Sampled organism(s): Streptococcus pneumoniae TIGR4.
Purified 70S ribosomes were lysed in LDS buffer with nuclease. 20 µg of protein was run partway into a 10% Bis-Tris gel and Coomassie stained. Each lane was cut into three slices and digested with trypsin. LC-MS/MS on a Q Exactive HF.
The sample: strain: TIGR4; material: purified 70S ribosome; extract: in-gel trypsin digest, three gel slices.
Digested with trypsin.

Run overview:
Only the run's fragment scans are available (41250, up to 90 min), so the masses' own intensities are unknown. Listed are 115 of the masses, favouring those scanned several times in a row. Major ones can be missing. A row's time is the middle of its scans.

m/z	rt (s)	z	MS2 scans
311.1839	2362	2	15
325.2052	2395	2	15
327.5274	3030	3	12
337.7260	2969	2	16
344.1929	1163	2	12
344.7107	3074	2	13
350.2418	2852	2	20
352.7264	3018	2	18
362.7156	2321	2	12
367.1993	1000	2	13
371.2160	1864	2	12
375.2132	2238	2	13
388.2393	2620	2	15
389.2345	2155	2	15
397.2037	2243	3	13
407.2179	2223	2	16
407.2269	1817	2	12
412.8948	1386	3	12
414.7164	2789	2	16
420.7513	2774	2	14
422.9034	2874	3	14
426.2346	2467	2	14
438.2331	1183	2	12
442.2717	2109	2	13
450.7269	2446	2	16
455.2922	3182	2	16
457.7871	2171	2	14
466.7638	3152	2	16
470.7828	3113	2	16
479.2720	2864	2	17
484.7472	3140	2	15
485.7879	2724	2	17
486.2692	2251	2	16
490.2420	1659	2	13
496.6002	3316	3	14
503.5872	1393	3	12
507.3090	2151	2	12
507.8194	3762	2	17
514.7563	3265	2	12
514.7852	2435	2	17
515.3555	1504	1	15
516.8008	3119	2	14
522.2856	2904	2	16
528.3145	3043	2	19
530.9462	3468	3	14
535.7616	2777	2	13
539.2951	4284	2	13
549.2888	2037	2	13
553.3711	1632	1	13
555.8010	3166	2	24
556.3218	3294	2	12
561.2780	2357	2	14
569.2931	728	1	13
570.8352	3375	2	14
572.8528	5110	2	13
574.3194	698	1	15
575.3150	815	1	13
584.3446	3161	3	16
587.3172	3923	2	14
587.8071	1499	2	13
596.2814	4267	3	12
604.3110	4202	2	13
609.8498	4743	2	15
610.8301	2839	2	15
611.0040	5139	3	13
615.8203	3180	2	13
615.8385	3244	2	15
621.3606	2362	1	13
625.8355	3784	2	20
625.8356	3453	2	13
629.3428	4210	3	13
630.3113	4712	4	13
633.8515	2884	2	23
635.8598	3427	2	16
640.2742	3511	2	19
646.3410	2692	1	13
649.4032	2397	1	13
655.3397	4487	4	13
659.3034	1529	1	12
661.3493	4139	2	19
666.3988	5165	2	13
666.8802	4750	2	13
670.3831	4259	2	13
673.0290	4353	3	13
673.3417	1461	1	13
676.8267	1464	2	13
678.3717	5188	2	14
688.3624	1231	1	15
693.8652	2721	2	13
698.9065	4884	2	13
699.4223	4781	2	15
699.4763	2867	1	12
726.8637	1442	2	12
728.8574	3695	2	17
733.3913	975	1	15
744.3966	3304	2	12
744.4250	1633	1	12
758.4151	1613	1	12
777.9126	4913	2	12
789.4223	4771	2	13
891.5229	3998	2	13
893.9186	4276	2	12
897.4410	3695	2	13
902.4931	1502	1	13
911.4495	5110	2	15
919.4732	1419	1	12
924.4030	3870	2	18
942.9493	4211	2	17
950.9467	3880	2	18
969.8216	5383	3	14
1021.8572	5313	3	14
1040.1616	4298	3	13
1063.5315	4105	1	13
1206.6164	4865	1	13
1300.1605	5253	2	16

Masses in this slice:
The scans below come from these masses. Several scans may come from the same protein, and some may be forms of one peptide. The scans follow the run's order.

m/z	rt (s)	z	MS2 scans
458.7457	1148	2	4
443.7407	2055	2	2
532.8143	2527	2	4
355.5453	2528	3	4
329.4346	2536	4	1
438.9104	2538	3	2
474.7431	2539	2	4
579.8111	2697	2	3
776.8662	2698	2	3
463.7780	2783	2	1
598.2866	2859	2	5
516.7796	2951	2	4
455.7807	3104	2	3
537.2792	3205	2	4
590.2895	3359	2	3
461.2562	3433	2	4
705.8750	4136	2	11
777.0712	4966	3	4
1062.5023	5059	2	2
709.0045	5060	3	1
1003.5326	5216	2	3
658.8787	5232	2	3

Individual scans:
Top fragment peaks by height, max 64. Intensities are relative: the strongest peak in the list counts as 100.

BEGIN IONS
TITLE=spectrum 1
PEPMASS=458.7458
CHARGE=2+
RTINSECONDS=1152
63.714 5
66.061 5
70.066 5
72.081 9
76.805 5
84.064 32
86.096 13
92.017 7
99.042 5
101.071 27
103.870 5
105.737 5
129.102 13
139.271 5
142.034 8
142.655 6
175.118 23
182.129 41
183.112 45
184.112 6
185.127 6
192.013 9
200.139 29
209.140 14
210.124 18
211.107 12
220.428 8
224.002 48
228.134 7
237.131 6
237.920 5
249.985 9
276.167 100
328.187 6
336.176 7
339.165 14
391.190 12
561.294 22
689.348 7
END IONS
Putative IDs:
1) QVQGIDTR (confidence 99%)
Assignments:
V immonium: 72.081
L/I immonium: 86.096
a_1+: 101.071
y_1+: 175.118
a_2+: 200.139
b_2-H2O+: 210.124
b_2-NH3+: 211.107
b_2+: 228.134
y_2+: 276.167
y_6-H2O++: 336.176
b_3-NH3+: 339.165
y_3+: 391.190
y_5+: 561.294
y_6+: 689.348

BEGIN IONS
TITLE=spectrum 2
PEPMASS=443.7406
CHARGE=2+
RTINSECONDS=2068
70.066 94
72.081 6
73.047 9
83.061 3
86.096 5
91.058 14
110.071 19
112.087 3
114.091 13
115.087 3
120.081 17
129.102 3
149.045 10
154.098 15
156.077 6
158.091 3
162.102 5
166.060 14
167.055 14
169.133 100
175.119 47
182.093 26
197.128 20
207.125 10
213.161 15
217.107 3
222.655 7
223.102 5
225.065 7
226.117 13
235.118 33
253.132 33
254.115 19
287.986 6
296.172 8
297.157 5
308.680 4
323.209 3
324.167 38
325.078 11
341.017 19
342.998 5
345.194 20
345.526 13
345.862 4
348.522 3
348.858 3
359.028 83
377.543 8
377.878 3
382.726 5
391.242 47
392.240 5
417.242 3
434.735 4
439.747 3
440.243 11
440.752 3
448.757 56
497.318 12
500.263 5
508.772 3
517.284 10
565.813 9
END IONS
Putative IDs: not identified

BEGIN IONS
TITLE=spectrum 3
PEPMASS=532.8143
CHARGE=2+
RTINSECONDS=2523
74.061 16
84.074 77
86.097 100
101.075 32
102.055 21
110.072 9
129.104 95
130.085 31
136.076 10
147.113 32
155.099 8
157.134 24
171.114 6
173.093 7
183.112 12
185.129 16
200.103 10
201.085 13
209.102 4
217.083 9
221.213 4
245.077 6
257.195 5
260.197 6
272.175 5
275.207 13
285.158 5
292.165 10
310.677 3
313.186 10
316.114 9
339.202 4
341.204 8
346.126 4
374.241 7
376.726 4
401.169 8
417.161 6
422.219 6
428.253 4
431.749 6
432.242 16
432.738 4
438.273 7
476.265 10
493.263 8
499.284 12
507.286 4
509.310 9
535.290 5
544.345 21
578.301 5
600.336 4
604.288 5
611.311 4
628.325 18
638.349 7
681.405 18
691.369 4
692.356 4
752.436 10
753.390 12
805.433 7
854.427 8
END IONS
Putative IDs:
1) LAQAHGLNLK (confidence 99%)
Assignments:
L/I immonium: 86.097
H immonium: 110.072
y_1-H2O+: 129.104
y_1-NH3+: 130.085
y_1+: 147.113
a_2+: 157.134
b_2+: 185.129
y_2+: 260.197
internal GLN: 285.158
b_3+: 313.186
y_6++: 341.204
y_3+: 374.241
y_7++: 376.726
y_8-NH3++: 432.242
y_9++: 476.265
y_5+: 544.345
b_6+: 578.301
y_6+: 681.405
y_7+: 752.436
b_8+: 805.433
Probably mixed in: KVAEAELTDEAYKK (3+), giving y_2+ 275.207, b_4+ 428.253, y_3+ 438.273, b_5+ 499.284, y_4+ 509.310, y_5+ 638.349, y_7+ 854.427

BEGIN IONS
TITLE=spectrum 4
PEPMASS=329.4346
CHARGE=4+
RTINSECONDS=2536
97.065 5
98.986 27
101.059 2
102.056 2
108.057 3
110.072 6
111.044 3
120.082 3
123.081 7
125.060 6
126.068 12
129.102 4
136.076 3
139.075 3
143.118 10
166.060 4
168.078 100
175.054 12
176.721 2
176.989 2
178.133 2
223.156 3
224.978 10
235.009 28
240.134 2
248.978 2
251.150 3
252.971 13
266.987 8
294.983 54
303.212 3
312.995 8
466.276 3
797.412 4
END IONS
Putative IDs:
1) AVPHLTTEYKR (confidence 90%)
Assignments:
E immonium: 102.056
H immonium: 110.072
Y immonium: 136.076
a_2+: 143.118
y_2+: 303.212
y_3+: 466.276
y_6+: 797.412

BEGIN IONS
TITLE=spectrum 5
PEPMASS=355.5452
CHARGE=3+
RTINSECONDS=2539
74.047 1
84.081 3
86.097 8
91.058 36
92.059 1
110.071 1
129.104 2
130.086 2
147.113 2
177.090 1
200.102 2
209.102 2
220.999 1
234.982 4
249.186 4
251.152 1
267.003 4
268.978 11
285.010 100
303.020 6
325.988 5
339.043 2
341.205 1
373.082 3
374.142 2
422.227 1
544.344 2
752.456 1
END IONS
Same neutral mass as scan 3, in a different charge state and at about the same time. Recurring here: that scan's y_1+, y_5+ and y_6++.
Putative IDs:
1) LAQAHGLNLK (confidence 90%)
Assignments:
K-NH3 immonium: 84.081
L/I immonium: 86.097
H immonium: 110.071
y_1-H2O+: 129.104
y_1-NH3+: 130.086
y_1+: 147.113
y_6++: 341.205
y_5+: 544.344
y_7+: 752.456

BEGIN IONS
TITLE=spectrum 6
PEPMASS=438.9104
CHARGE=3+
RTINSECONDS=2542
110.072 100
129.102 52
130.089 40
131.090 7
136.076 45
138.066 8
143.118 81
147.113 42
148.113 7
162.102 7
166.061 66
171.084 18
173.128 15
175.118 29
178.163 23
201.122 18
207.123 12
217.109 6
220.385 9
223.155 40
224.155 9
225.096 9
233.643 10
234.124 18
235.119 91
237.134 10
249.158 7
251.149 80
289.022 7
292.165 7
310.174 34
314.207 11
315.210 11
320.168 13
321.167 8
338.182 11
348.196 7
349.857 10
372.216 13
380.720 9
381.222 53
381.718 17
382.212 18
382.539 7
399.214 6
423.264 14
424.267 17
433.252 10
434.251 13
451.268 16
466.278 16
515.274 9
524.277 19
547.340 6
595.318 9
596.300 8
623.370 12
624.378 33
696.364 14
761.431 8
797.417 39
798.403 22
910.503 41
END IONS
Putative IDs:
1) AVPHLTTEYKR (confidence 99%)
Assignments:
H immonium: 110.072
Y immonium: 136.076
a_2+: 143.118
y_1+: 175.118
y_3++: 233.643
y_8+++: 349.857
y_9+++: 382.212
y_6++: 399.214
y_3+: 466.278
y_8-H2O++: 515.274
y_8++: 524.277
y_4+: 595.318
y_5+: 696.364
y_6+: 797.417
y_7+: 910.503

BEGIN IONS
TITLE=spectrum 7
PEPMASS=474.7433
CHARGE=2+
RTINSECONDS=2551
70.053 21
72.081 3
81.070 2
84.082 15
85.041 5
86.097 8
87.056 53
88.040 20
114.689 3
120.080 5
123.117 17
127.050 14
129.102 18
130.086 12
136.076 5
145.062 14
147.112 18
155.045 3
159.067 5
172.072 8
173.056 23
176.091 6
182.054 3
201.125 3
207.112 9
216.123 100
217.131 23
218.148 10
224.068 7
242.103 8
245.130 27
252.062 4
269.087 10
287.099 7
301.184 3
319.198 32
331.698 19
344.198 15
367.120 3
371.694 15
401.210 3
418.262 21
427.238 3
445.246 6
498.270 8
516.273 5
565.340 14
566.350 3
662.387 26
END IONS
Putative IDs:
1) DGNPFVTAK (confidence 99%)
Assignments:
V immonium: 72.081
K-NH3 immonium: 84.082
N immonium: 87.056
a_1+: 88.040
F immonium: 120.080
y_1-H2O+: 129.102
y_1-NH3+: 130.086
a_2+: 145.062
y_1+: 147.112
b_2-H2O+: 155.045
b_2+: 173.056
y_2-NH3+: 201.125
y_2+: 218.148
b_3-H2O+: 269.087
b_3+: 287.099
y_3-H2O+: 301.184
y_3+: 319.198
y_6++: 331.698
internal PFV: 344.198
b_4-NH3+: 367.120
y_4+: 418.262
internal PFVT: 445.246
y_5+: 565.340
y_6+: 662.387

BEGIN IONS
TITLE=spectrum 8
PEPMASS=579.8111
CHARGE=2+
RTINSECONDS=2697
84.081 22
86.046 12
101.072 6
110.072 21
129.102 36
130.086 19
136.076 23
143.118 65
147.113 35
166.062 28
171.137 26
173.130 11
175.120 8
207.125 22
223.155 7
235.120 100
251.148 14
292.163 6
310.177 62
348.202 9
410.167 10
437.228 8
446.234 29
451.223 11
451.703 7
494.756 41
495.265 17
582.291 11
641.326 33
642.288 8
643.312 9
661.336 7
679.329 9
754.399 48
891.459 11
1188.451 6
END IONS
Compared with scan 6, this peptide measures about 156.10 Da lighter. Shifted by that mass, divided by the ion's charge: scan 6's y_3+ to 310.177 (y_2+ here), y_7+ to 754.399 (y_6+ here), y_8++ to 446.234 (y_7++ here).
Putative IDs:
1) AVPHLTTEYK (confidence 99%)
Assignments:
K-NH3 immonium: 84.081
H immonium: 110.072
y_1-H2O+: 129.102
y_1-NH3+: 130.086
Y immonium: 136.076
a_2+: 143.118
y_1+: 147.113
internal PH-CO: 207.125
internal PH: 235.120
y_2+: 310.177
internal PHL: 348.202
y_7-H2O++: 437.228
y_7++: 446.234
y_8++: 494.756
y_6+: 754.399
y_7+: 891.459

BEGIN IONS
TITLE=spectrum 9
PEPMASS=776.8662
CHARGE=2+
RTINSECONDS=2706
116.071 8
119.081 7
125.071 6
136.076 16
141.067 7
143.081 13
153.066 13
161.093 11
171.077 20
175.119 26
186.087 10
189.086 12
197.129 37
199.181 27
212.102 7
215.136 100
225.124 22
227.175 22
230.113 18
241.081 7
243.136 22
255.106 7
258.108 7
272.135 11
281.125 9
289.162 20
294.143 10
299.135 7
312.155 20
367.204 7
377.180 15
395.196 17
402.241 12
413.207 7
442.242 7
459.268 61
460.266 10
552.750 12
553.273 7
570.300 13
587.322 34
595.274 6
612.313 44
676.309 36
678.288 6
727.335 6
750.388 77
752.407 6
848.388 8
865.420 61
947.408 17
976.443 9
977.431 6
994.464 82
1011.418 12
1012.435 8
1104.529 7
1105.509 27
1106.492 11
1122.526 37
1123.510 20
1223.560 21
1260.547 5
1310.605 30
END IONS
Putative IDs:
1) ELSTQEDYQGLNR (confidence 99%)
Assignments:
Y immonium: 136.076
internal ST-CO: 161.093
internal ST-H2O: 171.077
y_1+: 175.119
internal QG: 186.087
internal ST: 189.086
internal TQ-H2O: 212.102
a_2+: 215.136
b_2-H2O+: 225.124
internal TQ: 230.113
b_2+: 243.136
internal QE: 258.108
y_2-NH3+: 272.135
y_2+: 289.162
b_3-H2O+: 312.155
y_3+: 402.241
b_4-H2O+: 413.207
y_4-NH3+: 442.242
y_4+: 459.268
y_9-H2O++: 552.750
y_5-NH3+: 570.300
y_5+: 587.322
y_6+: 750.388
y_7-NH3+: 848.388
y_7+: 865.420
y_8-H2O+: 976.443
y_8-NH3+: 977.431
y_8+: 994.464
y_9-NH3+: 1105.509
y_9+: 1122.526
y_10+: 1223.560
y_11+: 1310.605

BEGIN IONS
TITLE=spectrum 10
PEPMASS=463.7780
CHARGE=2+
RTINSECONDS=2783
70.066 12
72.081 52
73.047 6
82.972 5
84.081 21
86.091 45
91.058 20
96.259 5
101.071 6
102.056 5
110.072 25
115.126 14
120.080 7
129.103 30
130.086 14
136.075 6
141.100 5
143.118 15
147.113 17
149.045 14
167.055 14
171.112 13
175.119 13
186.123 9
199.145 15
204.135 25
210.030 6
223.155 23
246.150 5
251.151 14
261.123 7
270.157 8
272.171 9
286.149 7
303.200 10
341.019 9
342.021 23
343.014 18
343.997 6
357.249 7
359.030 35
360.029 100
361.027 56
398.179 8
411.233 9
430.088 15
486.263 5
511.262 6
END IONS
Putative IDs:
1) HIM[+15.9949]IIVGK (confidence 99%)
Assignments:
V immonium: 72.081
K-NH3 immonium: 84.081
H immonium: 110.072
y_1-H2O+: 129.103
y_1-NH3+: 130.086
y_1+: 147.113
y_2-H2O+: 186.123
y_2+: 204.135
a_2+: 223.155
b_2+: 251.151
y_3+: 303.200
b_3+: 398.179
b_4+: 511.262

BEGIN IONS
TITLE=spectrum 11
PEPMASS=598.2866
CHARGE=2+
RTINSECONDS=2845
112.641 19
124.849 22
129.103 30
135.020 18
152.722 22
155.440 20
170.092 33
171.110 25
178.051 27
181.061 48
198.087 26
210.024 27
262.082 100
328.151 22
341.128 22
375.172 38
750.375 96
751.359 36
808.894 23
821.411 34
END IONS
Putative IDs:
1) NM[+15.9949]LAPETFEK (confidence 90%)
Assignments:
y_1-H2O+: 129.103
b_2-CH4SO+: 198.087
b_2+: 262.082
internal PET: 328.151
b_3+: 375.172
y_6+: 750.375
y_7+: 821.411

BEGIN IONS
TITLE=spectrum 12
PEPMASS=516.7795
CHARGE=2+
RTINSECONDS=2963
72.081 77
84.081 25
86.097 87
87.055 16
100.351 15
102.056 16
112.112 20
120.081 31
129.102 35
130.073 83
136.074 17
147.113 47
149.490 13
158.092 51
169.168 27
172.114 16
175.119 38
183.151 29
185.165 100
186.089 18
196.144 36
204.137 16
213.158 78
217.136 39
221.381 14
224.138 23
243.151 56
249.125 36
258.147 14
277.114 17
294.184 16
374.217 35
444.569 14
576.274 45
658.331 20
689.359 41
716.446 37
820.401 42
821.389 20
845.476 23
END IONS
Putative IDs:
1) VLMLSDQAR (confidence 99%)
Assignments:
V immonium: 72.081
L/I immonium: 86.097
y_1-NH3+: 158.092
y_1+: 175.119
a_2+: 185.165
b_2+: 213.158
y_3+: 374.217
y_5+: 576.274
y_6+: 689.359
y_7+: 820.401

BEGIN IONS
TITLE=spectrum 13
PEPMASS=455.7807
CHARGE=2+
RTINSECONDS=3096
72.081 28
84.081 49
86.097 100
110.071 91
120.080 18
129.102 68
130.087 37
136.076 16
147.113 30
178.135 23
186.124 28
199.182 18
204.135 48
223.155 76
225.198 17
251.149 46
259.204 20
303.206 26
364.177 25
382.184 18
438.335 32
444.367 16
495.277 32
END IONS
Compared with scan 10, the neutral mass is about 15.99 Da lighter. The peaks in common include scan 10's b_2+, y_1+, y_2+ and y_3+. Shifted by that mass: that scan's b_3+ to 382.184, b_4+ to 495.277.
Putative IDs:
1) HIMIIVGK (confidence 99%)
Assignments:
V immonium: 72.081
K-NH3 immonium: 84.081
L/I immonium: 86.097
H immonium: 110.071
y_1-H2O+: 129.102
y_1-NH3+: 130.087
y_1+: 147.113
y_2-H2O+: 186.124
y_2+: 204.135
a_2+: 223.155
b_2+: 251.149
y_3+: 303.206
b_3-H2O+: 364.177
b_3+: 382.184
b_4+: 495.277

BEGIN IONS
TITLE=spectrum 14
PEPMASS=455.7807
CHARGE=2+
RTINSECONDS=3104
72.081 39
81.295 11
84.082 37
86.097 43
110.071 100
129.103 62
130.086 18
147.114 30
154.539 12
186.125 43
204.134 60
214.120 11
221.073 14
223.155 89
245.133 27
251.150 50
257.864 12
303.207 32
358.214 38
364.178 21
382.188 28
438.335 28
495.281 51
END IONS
Same precursor as scan 13 and at about the same time. The peaks in common include scan 13's b_2+, b_3+, b_4+, y_1+, y_2+ and y_3+.
Putative IDs:
1) HIMIIVGK (confidence 99%)
Assignments:
V immonium: 72.081
K-NH3 immonium: 84.082
L/I immonium: 86.097
H immonium: 110.071
y_1-H2O+: 129.103
y_1-NH3+: 130.086
y_1+: 147.114
y_2-H2O+: 186.125
y_2+: 204.134
a_2+: 223.155
internal IM: 245.133
b_2+: 251.150
y_3+: 303.207
b_3-H2O+: 364.178
b_3+: 382.188
b_4+: 495.281

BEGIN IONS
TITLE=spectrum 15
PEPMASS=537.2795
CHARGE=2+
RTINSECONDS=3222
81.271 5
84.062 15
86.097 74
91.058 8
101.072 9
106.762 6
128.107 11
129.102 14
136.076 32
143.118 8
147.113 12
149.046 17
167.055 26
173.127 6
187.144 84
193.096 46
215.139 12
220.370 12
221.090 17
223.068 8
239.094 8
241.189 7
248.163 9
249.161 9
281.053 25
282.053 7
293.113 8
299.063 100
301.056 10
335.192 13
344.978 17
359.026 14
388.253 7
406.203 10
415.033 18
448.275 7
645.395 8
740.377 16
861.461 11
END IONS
Putative IDs:
1) GYIYEISTK (confidence 99%)
Assignments:
L/I immonium: 86.097
y_1-H2O+: 129.102
Y immonium: 136.076
y_1+: 147.113
a_2+: 193.096
b_2+: 221.090
y_2+: 248.163
y_3+: 335.192
y_4+: 448.275
y_6+: 740.377

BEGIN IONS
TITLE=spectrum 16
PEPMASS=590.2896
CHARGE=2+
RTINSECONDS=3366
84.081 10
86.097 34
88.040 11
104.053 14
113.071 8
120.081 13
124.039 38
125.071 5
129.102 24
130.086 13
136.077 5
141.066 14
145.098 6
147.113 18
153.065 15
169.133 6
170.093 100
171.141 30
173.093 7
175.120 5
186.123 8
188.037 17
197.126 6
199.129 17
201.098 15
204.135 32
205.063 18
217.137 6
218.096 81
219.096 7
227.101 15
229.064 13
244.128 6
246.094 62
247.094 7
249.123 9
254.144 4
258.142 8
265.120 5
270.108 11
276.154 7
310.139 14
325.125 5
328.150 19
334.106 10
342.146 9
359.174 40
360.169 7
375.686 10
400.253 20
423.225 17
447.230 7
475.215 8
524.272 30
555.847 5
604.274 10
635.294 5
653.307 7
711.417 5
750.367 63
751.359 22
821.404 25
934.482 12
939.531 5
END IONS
Relative to scan 11, this peptide measures about 15.99 Da lighter. The peaks in common include that scan's y_6+ and y_7+. Moved by the same mass: that scan's b_2+ to 246.094, b_3+ to 359.174.
Putative IDs:
1) NMLAPETFEK (confidence 99%)
Assignments:
K-NH3 immonium: 84.081
L/I immonium: 86.097
M immonium: 104.053
F immonium: 120.081
y_1-H2O+: 129.102
y_1-NH3+: 130.086
y_1+: 147.113
a_2+: 218.096
internal PE: 227.101
b_2-NH3+: 229.064
b_2+: 246.094
internal TF: 249.123
y_2-H2O+: 258.142
y_2+: 276.154
internal PET-H2O: 310.139
internal PET: 328.150
b_3-NH3+: 342.146
b_3+: 359.174
y_6++: 375.686
y_3+: 423.225
internal PETF: 475.215
y_4+: 524.272
y_5-H2O+: 635.294
y_5+: 653.307
y_6+: 750.367
y_7+: 821.404
y_8+: 934.482

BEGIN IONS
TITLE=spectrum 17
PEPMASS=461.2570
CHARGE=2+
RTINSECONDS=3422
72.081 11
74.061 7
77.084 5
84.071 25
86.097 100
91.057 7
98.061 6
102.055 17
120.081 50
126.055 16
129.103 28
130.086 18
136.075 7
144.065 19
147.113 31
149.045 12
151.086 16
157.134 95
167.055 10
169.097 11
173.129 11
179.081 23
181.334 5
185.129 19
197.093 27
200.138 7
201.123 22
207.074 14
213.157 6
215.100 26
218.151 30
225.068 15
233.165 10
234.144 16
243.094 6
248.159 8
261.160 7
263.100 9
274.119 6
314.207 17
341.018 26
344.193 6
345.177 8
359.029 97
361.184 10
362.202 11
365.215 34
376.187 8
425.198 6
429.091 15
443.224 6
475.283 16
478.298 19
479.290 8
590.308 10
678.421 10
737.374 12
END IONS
Putative IDs:
1) ALFDIQSK (confidence 99%)
Assignments:
L/I immonium: 86.097
F immonium: 120.081
y_1-H2O+: 129.103
y_1-NH3+: 130.086
y_1+: 147.113
a_2+: 157.134
b_2+: 185.129
y_2+: 234.144
y_3-H2O+: 344.193
y_3-NH3+: 345.177
y_3+: 362.202
internal LFD: 376.187
y_4+: 475.283
y_5+: 590.308
y_6+: 737.374

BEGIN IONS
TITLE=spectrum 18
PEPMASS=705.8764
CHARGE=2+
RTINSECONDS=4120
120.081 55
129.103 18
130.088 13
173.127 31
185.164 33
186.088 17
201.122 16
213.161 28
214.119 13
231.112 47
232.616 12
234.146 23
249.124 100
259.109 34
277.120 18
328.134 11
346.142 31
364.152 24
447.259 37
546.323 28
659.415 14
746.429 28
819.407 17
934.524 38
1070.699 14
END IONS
Putative IDs:
1) EFSLSTSIVNVSK (confidence 99%)
Assignments:
F immonium: 120.081
y_1-H2O+: 129.103
y_1-NH3+: 130.088
internal SL-CO: 173.127
internal IV-CO: 185.164
internal SL: 201.122
internal IV: 213.161
internal VN: 214.119
y_2+: 234.146
a_2+: 249.124
b_2-H2O+: 259.109
b_2+: 277.120
b_3-H2O+: 346.142
b_3+: 364.152
y_4+: 447.259
y_5+: 546.323
y_6+: 659.415
y_9+: 934.524

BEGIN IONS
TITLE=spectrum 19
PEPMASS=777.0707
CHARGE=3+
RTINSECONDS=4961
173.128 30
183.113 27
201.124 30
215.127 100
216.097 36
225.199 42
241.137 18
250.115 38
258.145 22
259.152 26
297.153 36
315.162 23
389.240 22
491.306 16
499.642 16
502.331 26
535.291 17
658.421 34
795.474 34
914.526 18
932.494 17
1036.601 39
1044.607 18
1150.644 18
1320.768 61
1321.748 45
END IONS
Putative IDs:
1) VTNYGC[+57.0215]NSIGNILQHGVILEK (confidence 90%)
Assignments:
a_2+: 173.128
b_2-H2O+: 183.113
b_2+: 201.124
internal TN: 216.097
y_2-H2O+: 258.145
b_3-H2O+: 297.153
b_3+: 315.162
y_3+: 389.240
y_4+: 502.331
y_6+: 658.421
y_7+: 795.474
y_9+: 1036.601
y_12+: 1320.768

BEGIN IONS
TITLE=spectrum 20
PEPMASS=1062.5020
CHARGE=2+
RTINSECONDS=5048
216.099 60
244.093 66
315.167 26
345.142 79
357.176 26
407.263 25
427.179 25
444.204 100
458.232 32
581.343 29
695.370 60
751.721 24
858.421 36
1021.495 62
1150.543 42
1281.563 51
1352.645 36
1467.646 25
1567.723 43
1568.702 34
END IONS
Putative IDs:
1) VTNEITNAMEYYNSSFLK (confidence 99%)
Assignments:
internal TN: 216.099
internal NE: 244.093
b_3+: 315.167
internal TNE: 345.142
internal NEI: 357.176
y_3+: 407.263
b_4-NH3+: 427.179
b_4+: 444.204
y_6+: 695.370
y_7+: 858.421
y_8+: 1021.495
y_9+: 1150.543
y_10+: 1281.563
y_11+: 1352.645
y_13+: 1567.723

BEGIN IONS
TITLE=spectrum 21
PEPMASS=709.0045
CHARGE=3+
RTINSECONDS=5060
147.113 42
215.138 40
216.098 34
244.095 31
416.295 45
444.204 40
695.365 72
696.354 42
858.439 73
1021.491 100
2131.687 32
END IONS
Putative IDs:
1) VTNEITNAMEYYNSSFLK as its M+1 isotope (confidence 90%)
Assignments:
y_1+: 147.113
internal IT: 215.138
internal TN: 216.098
b_4+: 444.204
y_6+: 695.365
y_7+: 858.439
y_8+: 1021.491

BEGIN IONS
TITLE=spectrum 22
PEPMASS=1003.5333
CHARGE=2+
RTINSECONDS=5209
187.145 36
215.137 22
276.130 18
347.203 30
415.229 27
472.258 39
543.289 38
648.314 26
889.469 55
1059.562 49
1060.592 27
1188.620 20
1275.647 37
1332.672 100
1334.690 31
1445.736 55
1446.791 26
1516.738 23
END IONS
Putative IDs:
1) TIFGAALGSEGLGALVSDTAR (confidence 90%)
Assignments:
a_2+: 187.145
b_2+: 215.137
internal FGA: 276.130
y_3+: 347.203
b_5-H2O+: 472.258
b_6-H2O+: 543.289
y_9+: 889.469
y_11+: 1059.562
y_12+: 1188.620
y_13+: 1275.647
y_14+: 1332.672
y_15+: 1445.736

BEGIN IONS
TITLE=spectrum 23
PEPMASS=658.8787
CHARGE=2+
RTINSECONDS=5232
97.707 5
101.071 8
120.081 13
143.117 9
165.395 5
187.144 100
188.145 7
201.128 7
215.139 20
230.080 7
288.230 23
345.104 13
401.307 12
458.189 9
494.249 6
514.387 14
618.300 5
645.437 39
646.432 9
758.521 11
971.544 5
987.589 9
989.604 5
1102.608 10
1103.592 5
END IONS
Putative IDs: not identified

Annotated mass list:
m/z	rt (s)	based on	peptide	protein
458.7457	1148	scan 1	QVQGIDTR	FeS assembly protein SufD (A0A0H2UPH0)
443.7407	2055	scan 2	unknown	-
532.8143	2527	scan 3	LAQAHGLNLK	ppc
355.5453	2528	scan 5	LAQAHGLNLK	ppc
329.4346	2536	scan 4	AVPHLTTEYKR	ppc
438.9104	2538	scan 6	AVPHLTTEYKR	ppc
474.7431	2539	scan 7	DGNPFVTAK	ppc
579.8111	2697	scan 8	AVPHLTTEYK	ppc
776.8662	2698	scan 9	ELSTQEDYQGLNR	ppc
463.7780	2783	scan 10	HIM[+15.9949]IIVGK	FeS assembly protein SufD (A0A0H2UPH0)
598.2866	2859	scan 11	NM[+15.9949]LAPETFEK	ppc
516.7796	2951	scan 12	VLMLSDQAR	FeS assembly protein SufD (A0A0H2UPH0)
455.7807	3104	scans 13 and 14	HIMIIVGK	FeS assembly protein SufD (A0A0H2UPH0)
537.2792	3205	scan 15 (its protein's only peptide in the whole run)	GYIYEISTK	brnQ (rests on one peptide)
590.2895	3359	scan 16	NMLAPETFEK	ppc
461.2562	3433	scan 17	ALFDIQSK	ppc
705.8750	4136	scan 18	EFSLSTSIVNVSK	ppc
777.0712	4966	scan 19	VTNYGC[+57.0215]NSIGNILQHGVILEK	FeS assembly protein SufD (A0A0H2UPH0)
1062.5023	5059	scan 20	VTNEITNAMEYYNSSFLK	ppc
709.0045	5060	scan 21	VTNEITNAMEYYNSSFLK as its M+1 isotope	ppc
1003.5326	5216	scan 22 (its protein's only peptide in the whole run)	TIFGAALGSEGLGALVSDTAR	Xanthine/uracil permease family protein (A0A0H2UNH2) (rests on one peptide)
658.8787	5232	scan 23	unknown	-

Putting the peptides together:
- Scans 1, 10, 12, 13, 14 and 19: 4 peptides of FeS assembly protein SufD (SP_0868, A0A0H2UPH0). These scans cover residues 169-176, 279-307 and 333-341 of its 420 residues.
- Scans 3, 4, 5, 6, 7, 8, 9, 11, 16, 17, 18, 20 and 21: 9 peptides of Phosphoenolpyruvate carboxylase (ppc, Q97QX6). These scans cover residues 32-41, 47-59, 198-236, 252-260, 287-299 and 323-330 of its 898 residues.